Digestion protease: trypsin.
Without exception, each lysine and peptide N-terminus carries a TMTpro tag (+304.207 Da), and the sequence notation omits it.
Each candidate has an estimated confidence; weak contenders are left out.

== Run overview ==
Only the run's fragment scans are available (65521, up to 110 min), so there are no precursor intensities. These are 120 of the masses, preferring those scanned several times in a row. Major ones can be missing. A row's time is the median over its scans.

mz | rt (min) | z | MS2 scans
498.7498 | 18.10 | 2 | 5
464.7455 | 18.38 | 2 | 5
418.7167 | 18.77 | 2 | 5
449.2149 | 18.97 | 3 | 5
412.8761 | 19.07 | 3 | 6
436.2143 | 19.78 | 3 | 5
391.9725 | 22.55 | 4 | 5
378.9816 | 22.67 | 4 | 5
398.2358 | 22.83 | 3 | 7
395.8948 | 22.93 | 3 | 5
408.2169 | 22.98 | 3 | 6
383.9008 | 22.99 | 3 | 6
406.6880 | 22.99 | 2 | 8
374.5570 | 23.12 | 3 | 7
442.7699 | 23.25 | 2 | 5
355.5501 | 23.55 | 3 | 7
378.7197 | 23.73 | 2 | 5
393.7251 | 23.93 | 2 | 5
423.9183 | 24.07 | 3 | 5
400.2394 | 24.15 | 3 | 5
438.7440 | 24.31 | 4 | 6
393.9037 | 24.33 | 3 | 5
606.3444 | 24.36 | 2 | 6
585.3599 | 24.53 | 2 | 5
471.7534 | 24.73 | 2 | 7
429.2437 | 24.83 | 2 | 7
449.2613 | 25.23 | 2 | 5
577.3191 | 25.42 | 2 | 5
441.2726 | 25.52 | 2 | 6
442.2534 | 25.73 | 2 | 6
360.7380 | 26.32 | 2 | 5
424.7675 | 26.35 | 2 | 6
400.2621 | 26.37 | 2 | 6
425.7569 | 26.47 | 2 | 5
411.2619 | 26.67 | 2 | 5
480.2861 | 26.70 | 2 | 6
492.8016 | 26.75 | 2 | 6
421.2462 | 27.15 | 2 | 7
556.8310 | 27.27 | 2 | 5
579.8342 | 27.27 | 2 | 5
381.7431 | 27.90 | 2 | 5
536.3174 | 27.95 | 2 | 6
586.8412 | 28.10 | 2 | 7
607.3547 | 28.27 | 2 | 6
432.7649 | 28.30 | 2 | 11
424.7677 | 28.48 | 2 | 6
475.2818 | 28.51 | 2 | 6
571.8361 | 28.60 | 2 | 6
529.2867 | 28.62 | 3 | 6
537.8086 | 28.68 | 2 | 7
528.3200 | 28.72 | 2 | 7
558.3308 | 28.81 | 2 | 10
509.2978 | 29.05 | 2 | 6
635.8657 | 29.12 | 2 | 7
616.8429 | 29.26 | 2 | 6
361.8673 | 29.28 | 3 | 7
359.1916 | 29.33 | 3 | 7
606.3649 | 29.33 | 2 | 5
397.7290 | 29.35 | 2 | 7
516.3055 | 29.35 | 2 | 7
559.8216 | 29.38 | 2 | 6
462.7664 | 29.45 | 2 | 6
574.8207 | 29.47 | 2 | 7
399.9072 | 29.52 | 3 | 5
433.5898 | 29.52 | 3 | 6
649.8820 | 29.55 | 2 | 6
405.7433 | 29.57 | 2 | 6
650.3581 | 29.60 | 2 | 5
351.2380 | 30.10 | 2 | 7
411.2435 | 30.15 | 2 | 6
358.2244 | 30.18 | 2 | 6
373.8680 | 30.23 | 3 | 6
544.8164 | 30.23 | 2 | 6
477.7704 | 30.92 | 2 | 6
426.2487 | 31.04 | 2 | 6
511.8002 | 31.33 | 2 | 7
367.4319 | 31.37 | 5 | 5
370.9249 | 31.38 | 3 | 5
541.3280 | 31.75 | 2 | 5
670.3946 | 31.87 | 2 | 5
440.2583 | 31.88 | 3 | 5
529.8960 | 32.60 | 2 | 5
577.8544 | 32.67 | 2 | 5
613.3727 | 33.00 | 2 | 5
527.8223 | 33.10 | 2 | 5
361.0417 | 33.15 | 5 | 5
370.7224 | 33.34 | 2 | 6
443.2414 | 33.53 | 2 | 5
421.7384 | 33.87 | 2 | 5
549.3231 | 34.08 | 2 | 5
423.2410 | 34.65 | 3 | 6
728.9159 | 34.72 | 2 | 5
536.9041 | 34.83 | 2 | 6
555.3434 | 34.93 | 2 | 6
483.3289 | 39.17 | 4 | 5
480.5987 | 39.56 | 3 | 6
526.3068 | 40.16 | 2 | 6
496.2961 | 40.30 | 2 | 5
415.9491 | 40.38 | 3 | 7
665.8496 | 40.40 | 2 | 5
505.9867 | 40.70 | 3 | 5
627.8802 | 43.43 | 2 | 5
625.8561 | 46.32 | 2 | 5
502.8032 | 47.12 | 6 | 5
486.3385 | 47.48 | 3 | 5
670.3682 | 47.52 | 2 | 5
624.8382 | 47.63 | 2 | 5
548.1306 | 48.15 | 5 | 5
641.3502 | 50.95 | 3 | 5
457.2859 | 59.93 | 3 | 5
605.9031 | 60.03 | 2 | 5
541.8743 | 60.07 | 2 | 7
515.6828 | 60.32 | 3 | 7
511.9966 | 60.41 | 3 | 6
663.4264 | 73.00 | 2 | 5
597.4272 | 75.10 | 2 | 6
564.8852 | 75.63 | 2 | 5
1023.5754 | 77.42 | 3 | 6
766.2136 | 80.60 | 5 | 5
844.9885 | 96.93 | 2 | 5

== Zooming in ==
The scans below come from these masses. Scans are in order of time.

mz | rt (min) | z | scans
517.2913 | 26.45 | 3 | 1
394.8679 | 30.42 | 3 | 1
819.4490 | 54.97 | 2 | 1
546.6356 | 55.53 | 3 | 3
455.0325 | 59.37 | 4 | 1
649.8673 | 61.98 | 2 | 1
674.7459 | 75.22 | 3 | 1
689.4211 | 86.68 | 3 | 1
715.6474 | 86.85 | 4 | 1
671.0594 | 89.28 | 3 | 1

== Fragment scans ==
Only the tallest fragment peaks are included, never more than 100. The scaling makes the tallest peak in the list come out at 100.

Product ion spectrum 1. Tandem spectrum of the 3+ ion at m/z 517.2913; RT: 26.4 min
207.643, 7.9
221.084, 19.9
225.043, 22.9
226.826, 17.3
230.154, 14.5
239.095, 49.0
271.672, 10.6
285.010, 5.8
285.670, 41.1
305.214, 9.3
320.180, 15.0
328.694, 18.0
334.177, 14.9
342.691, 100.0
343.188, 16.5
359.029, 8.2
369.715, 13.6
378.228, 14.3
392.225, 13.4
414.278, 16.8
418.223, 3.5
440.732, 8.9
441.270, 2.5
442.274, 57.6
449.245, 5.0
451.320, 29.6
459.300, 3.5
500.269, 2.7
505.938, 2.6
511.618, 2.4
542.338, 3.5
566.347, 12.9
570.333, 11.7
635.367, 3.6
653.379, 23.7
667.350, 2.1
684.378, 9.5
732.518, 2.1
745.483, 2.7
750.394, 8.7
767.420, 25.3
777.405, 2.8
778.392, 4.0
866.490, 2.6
Assigned peaks: 342.691 [b(3)++]; 442.274 [b(1)+]; 285.670 [b(2)++]; 451.320 [y(1)+]; 767.420 [y(4)+]; 653.379 [y(3)+]; 414.278 [a(1)+]; 334.177 [b(3)-NH3++]; 392.225 [b(4)++]; 566.347 [y(2)+]; 570.333 [b(2)+]; 684.378 [b(3)+]; 305.214 [whole tag]; 440.732 [b(5)-NH3++]; 750.394 [y(4)-NH3+]; 449.245 [b(5)++]; 635.367 [y(3)-H2O+]; 542.338 [a(2)+]; 866.490 [y(5)+]; 511.618 [precursor-NH3+++]; 667.350 [b(3)-NH3+]
Proposed peptide: HQNVNSDK
Match probability: 99%

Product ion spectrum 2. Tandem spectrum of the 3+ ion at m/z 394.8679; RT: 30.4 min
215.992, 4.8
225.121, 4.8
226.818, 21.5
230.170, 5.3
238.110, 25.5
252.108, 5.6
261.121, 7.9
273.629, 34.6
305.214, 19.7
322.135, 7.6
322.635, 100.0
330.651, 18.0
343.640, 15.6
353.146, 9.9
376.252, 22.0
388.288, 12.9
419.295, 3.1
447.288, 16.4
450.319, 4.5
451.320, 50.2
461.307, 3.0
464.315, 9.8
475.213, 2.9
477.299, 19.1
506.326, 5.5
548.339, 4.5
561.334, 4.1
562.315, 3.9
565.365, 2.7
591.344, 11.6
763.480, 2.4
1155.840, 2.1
Assigned peaks: none made
Proposed peptide: not identified

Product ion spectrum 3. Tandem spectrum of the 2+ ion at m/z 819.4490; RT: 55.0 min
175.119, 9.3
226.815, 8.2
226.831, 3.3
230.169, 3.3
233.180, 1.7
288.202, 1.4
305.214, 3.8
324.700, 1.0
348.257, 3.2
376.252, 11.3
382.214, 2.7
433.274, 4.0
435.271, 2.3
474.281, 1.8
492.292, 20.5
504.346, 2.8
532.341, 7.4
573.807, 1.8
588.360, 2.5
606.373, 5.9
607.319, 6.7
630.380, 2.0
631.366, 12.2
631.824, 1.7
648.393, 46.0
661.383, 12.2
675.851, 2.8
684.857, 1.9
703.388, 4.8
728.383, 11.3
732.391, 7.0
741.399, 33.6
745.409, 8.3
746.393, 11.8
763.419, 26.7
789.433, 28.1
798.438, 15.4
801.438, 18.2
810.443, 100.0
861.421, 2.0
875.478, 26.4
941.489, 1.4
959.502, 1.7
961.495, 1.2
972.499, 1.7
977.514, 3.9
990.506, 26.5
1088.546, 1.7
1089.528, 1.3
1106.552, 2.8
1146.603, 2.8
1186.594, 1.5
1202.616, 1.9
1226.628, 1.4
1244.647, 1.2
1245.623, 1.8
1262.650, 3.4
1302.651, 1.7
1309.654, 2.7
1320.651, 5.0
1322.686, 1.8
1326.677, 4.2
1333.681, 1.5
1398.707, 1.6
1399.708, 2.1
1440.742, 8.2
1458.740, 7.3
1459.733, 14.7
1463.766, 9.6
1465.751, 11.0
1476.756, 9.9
Assigned peaks: 810.443 [precursor-H2O++]; 648.393 [y(5)+]; 763.419 [y(6)+]; 990.506 [b(7)+]; 875.478 [b(6)+]; 492.292 [y(4)+]; 661.383 [b(4)+]; 631.366 [y(5)-NH3+]; 746.393 [y(6)-NH3+]; 376.252 [b(1)+]; 175.119 [y(1)+]; 745.409 [y(6)-H2O+]; 532.341 [b(3)+]; 732.391 [b(11)++]; 433.274 [b(2)+]; 977.514 [y(8)+]; 305.214 [whole tag]; 1262.650 [y(11)+]; 348.257 [a(1)+]; 504.346 [a(3)+]; 1146.603 [b(8)+]; 1106.552 [y(9)+]; 675.851 [b(10)++]; 382.214 [y(6)++]; 435.271 [y(3)+]; 861.421 [y(7)-NH3+]; 1245.623 [y(11)-NH3+]; 573.807 [b(8)++]; 474.281 [y(4)-H2O+]; 972.499 [b(7)-H2O+]; 1088.546 [y(9)-H2O+]; 631.824 [y(11)++]; 959.502 [y(8)-H2O+]; 1186.594 [b(9)-NH3+]; 288.202 [y(2)+]; 1089.528 [y(9)-NH3+]; 1244.647 [y(11)-H2O+]
Proposed peptide: AGVEVDDRGFIR
Match probability: 99%

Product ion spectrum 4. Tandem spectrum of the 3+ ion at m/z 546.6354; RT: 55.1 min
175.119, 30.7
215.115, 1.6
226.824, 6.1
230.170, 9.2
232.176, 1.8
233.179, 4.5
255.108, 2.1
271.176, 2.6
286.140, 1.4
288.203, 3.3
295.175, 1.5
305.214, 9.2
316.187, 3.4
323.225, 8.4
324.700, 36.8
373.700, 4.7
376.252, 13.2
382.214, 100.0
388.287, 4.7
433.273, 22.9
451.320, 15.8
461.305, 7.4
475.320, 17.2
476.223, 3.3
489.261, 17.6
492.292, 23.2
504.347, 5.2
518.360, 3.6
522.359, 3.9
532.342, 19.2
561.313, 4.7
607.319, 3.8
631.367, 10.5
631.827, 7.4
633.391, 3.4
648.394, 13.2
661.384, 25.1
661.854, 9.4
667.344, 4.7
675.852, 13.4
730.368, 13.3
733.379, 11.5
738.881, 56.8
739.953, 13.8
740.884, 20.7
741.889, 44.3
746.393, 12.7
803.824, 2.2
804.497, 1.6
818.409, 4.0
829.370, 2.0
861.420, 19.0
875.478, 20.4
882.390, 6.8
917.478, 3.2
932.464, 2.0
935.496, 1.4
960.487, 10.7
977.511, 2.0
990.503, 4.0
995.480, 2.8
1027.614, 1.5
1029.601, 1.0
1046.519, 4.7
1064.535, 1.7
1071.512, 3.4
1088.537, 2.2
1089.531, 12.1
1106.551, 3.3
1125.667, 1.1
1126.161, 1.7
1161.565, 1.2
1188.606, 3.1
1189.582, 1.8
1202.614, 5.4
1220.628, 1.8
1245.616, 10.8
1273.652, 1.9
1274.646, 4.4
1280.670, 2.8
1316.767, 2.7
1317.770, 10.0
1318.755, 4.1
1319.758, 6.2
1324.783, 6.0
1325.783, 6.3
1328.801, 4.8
Same neutral mass as scan 3, in a different charge state and at about the same time. The peaks in common include scan 3's y(1)+, y(2)+, y(4)+, y(5)+, y(6)++, y(8)+, y(9)+ and y(11)++.
Assigned peaks: 382.214 [y(6)++]; 324.700 [y(5)++]; 175.119 [y(1)+]; 661.384 [b(4)+]; 492.292 [y(4)+]; 433.273 [b(2)+]; 875.478 [b(6)+]; 532.342 [b(3)+]; 861.420 [y(7)-NH3+]; 489.261 [y(8)++]; 675.852 [b(10)++]; 376.252 [b(1)+]; 648.394 [y(5)+]; 746.393 [y(6)-NH3+]; 1089.531 [y(9)-NH3+]; 1245.616 [y(11)-NH3+]; 960.487 [y(8)-NH3+]; 631.367 [y(5)-NH3+]; 305.214 [whole tag]; 631.827 [y(11)++]; 504.347 [a(3)+]; 667.344 [b(10)-NH3++]; 373.700 [y(6)-NH3++]; 990.503 [b(7)+]; 316.187 [y(5)-NH3++]; 633.391 [a(4)+]; 476.223 [internal-DRGF]; 1106.551 [y(9)+]; 288.203 [y(2)+]; 1188.606 [y(10)-NH3+]; 271.176 [y(2)-NH3+]; 1088.537 [y(9)-H2O+]; 977.511 [y(8)+]; 286.140 [internal-GVE]
Proposed peptide: AGVEVDDRGFIR
Match probability: 99%

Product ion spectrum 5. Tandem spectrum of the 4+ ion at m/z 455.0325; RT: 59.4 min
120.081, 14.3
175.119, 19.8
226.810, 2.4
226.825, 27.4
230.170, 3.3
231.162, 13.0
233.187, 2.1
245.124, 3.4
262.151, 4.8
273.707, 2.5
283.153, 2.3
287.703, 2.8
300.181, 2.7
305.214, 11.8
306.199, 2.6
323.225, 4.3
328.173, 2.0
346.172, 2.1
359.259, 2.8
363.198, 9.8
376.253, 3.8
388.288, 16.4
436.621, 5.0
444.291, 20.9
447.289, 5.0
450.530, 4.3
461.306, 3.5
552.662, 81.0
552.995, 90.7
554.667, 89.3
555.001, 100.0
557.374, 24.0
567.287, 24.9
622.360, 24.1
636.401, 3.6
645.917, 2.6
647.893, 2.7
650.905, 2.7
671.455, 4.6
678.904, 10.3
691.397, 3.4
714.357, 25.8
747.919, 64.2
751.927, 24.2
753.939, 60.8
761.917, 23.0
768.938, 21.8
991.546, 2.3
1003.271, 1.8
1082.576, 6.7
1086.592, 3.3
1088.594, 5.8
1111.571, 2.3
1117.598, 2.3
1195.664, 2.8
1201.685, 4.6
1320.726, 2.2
Assigned peaks: 714.357 [y(6)+]; 567.287 [y(5)+]; 622.360 [y(8)++]; 557.374 [b(2)-NH3+]; 175.119 [y(1)+]; 120.081 [immonium F]; 231.162 [b(1)++]; 305.214 [whole tag]; 678.904 [y(9)++]; 363.198 [y(3)+]; 436.621 [b(6)+++]; 262.151 [y(2)+]; 671.455 [b(3)+]; 450.530 [precursor-H2O++++]; 245.124 [y(2)-NH3+]; 287.703 [b(2)++]; 645.917 [b(6)-NH3++]; 346.172 [y(3)-NH3+]
Proposed peptide: RLPKFGFTSR
Match probability: 99%

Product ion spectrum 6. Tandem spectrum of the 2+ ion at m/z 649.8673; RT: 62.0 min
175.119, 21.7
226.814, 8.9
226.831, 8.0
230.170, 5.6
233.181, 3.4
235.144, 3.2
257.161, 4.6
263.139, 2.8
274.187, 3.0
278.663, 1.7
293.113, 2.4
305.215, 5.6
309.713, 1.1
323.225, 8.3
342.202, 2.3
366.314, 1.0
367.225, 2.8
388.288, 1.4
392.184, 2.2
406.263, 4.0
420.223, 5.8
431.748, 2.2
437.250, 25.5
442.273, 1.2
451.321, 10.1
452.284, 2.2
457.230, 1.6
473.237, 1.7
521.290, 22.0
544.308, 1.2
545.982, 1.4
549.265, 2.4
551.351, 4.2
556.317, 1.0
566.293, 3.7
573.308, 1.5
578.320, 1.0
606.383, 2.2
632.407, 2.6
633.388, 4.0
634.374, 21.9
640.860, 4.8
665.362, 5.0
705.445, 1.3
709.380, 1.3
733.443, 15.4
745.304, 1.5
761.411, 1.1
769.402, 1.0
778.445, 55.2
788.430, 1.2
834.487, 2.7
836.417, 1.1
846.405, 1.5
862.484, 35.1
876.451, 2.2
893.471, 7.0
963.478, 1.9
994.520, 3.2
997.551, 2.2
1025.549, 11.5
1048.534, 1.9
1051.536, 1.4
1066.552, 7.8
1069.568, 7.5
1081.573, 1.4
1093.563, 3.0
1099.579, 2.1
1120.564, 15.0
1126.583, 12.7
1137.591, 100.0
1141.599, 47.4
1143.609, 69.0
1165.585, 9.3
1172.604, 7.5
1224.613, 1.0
Assigned peaks: 778.445 [y(6)+]; 862.484 [b(5)+]; 437.250 [y(3)+]; 521.290 [b(2)+]; 634.374 [b(3)+]; 175.119 [y(1)+]; 733.443 [b(4)+]; 1025.549 [b(6)+]; 893.471 [y(7)+]; 420.223 [y(3)-NH3+]; 305.215 [whole tag]; 665.362 [y(5)+]; 640.860 [precursor-H2O++]; 257.161 [y(2)-NH3+]; 406.263 [b(1)+]; 566.293 [y(4)+]; 274.187 [y(2)+]; 834.487 [a(5)+]; 549.265 [y(4)-NH3+]; 342.202 [internal-IVE]; 606.383 [a(3)+]; 392.184 [internal-VEY]; 876.451 [y(7)-NH3+]; 997.551 [a(6)+]; 457.230 [internal-DIVE]; 705.445 [a(4)+]
Proposed peptide: TDIVEYVR
Match probability: 99%

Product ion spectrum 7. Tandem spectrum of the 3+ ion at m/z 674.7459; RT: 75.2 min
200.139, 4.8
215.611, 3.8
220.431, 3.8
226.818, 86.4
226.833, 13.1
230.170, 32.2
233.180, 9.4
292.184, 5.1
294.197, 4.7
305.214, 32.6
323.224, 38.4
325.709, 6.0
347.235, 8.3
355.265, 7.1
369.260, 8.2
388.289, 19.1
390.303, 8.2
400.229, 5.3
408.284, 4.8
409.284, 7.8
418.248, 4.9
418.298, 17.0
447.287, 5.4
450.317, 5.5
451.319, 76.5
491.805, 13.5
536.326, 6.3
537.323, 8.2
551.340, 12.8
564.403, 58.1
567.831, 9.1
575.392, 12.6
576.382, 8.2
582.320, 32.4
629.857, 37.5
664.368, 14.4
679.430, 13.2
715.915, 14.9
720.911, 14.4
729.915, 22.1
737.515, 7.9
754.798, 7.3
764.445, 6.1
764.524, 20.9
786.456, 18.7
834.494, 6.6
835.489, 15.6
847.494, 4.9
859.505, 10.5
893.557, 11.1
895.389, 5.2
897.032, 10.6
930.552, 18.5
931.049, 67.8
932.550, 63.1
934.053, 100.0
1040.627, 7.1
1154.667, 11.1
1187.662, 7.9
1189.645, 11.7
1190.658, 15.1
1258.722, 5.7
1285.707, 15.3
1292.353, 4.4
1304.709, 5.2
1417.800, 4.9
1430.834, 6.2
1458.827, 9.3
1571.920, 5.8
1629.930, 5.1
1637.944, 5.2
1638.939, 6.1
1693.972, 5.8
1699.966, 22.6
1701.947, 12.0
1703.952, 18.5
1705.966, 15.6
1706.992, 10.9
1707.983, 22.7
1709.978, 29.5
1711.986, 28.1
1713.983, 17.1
Assigned peaks: 451.319 [y(1)+]; 564.403 [y(2)+]; 629.857 [b(6)++]; 305.214 [whole tag]; 729.915 [b(8)++]; 764.524 [y(4)+]; 786.456 [b(9)++]; 1285.707 [y(9)+]; 720.911 [b(8)-H2O++]; 664.368 [b(7)-H2O++]; 491.805 [b(4)++]; 1154.667 [y(8)+]; 893.557 [y(5)+]; 1458.827 [b(8)+]; 369.260 [b(1)++]; 737.515 [b(1)+]; 1040.627 [y(6)+]; 1430.834 [a(8)+]; 1571.920 [b(9)+]; 1258.722 [b(6)+]; 447.287 [y(5)++]
Proposed peptide: KMGGFESILK
Match probability: 99%

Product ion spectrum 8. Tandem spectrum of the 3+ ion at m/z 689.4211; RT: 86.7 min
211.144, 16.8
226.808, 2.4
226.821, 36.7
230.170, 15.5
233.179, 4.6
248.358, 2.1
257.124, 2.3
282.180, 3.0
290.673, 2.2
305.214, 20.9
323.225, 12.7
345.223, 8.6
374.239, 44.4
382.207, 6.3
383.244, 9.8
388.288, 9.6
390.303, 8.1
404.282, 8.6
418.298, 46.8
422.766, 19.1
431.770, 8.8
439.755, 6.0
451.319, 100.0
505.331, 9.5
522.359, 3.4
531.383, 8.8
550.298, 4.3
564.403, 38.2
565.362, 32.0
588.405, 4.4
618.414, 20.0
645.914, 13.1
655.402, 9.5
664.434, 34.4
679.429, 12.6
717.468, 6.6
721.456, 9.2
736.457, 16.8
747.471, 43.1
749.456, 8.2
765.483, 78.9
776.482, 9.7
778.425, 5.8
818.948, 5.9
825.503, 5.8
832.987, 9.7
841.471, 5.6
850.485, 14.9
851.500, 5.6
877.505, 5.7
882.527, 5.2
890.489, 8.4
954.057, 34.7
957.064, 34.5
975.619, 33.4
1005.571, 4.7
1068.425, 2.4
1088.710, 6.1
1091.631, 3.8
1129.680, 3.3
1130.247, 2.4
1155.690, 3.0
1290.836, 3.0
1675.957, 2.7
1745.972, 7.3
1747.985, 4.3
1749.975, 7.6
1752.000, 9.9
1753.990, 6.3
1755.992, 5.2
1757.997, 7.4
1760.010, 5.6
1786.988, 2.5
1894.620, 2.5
Assigned peaks: 451.319 [y(1)+]; 765.483 [b(4)+]; 418.298 [b(1)+]; 747.471 [b(4)-H2O+]; 564.403 [y(2)+]; 664.434 [b(3)+]; 975.619 [b(6)+]; 565.362 [b(2)+]; 305.214 [whole tag]; 211.144 [internal-PI]; 736.457 [y(4)+]; 679.429 [y(3)+]; 890.489 [y(6)-NH3+]; 390.303 [a(1)+]; 1088.710 [b(7)+]; 1091.631 [y(8)+]
Proposed peptide: IFVTPIIAGNGDIK
Match probability: 99%

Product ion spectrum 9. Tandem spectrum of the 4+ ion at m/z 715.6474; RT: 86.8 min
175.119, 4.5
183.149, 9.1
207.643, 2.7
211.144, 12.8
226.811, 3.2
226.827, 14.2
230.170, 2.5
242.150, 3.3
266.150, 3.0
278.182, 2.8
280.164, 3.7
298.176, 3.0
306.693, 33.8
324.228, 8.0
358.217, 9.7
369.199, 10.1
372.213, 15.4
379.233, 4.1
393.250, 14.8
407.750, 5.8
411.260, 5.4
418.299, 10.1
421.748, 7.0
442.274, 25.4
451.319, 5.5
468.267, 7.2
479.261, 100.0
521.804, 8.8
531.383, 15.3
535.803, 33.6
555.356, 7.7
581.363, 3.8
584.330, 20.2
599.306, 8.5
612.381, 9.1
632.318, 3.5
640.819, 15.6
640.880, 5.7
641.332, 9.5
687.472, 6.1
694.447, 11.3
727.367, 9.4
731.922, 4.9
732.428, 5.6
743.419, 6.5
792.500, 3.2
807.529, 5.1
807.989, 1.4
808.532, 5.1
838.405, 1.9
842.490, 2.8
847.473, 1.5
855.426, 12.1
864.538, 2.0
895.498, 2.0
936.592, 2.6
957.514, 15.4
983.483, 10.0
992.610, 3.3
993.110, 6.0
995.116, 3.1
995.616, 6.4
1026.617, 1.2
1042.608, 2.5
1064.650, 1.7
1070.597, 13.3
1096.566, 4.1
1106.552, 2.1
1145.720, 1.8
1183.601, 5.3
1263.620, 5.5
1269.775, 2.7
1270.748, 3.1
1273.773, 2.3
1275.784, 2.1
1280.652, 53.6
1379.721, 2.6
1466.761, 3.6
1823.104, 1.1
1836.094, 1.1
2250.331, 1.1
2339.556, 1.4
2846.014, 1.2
Assigned peaks: 479.261 [b(6)++]; 1280.652 [y(11)+]; 306.693 [b(3)++]; 535.803 [b(7)++]; 442.274 [b(1)+]; 584.330 [b(8)++]; 957.514 [b(6)+]; 372.213 [b(4)++]; 1070.597 [b(7)+]; 211.144 [internal-LP]; 855.426 [y(7)+]; 369.199 [y(3)+]; 983.483 [y(8)+]; 727.367 [y(6)+]; 612.381 [b(3)+]; 183.149 [internal-LP-CO]; 599.306 [y(5)+]; 324.228 [internal-LPL]; 555.356 [b(2)+]; 468.267 [y(4)+]; 421.748 [b(5)++]; 743.419 [b(4)+]; 732.428 [b(11)-H2O++ M+1]; 1263.620 [y(11)-NH3+]; 411.260 [internal-PLLS]; 1183.601 [y(10)+]; 731.922 [b(11)-H2O++]; 175.119 [y(1)+]; 1096.566 [y(9)+]; 280.164 [internal-PSL-H2O]; 1466.761 [y(13)+]; 632.318 [y(11)-NH3++]; 242.150 [internal-LQ]; 298.176 [internal-PSL]; 842.490 [b(5)+]; 278.182 [b(2)++]; 1379.721 [y(12)+]; 1042.608 [a(7)+]; 895.498 [y(16)++]; 838.405 [y(7)-NH3+]
Proposed peptide: HIGMVDLPLLSVPSLQQQMVGHR
Match probability: 99%

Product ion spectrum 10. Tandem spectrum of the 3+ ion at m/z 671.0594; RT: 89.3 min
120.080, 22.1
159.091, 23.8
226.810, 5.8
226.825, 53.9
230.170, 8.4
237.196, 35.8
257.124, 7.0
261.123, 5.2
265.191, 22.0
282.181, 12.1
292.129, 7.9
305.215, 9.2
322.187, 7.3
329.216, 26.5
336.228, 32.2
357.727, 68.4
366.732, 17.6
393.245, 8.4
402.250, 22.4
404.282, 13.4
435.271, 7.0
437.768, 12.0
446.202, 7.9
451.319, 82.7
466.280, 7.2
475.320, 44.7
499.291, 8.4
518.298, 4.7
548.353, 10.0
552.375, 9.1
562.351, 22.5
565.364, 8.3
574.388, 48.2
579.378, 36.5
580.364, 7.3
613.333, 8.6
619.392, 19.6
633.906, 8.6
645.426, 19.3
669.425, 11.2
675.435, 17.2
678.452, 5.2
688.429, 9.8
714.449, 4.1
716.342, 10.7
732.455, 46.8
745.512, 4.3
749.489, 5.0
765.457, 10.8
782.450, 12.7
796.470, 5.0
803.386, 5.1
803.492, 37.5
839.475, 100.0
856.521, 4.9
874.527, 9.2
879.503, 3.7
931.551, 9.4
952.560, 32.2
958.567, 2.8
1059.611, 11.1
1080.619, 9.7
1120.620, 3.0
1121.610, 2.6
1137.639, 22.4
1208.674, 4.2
Assigned peaks: 839.475 [y(7)+]; 574.388 [b(3)+]; 732.455 [b(5)+]; 475.320 [b(2)+]; 803.492 [b(6)+]; 952.560 [y(8)+]; 1137.639 [y(10)+]; 120.080 [immonium F]; 619.392 [y(5)+]; 675.435 [b(4)+]; 404.282 [b(1)+]; 782.450 [y(6)+]; 1059.611 [b(9)+]; 548.353 [y(4)+]; 1080.619 [y(9)+]; 931.551 [b(8)+]; 305.215 [whole tag]; 874.527 [b(7)+]; 292.129 [internal-GYA]; 322.187 [y(2)+]; 257.124 [internal-AGQ]; 435.271 [y(3)+]; 856.521 [b(7)-H2O+]; 1208.674 [y(11)+]; 714.449 [b(5)-H2O+]; 1120.620 [y(10)-NH3+]
Proposed peptide: VAVTGAAGQIGYALLFR
Match probability: 99%

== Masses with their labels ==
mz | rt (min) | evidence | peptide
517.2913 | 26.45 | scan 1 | HQNVNSDK
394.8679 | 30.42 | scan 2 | unknown
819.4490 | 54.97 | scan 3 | AGVEVDDRGFIR
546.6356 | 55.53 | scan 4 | AGVEVDDRGFIR
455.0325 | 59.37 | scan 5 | RLPKFGFTSR
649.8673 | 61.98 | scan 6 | TDIVEYVR
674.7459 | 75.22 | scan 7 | KMGGFESILK
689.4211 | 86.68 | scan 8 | IFVTPIIAGNGDIK
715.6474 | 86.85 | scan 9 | HIGMVDLPLLSVPSLQQQMVGHR
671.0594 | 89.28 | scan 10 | VAVTGAAGQIGYALLFR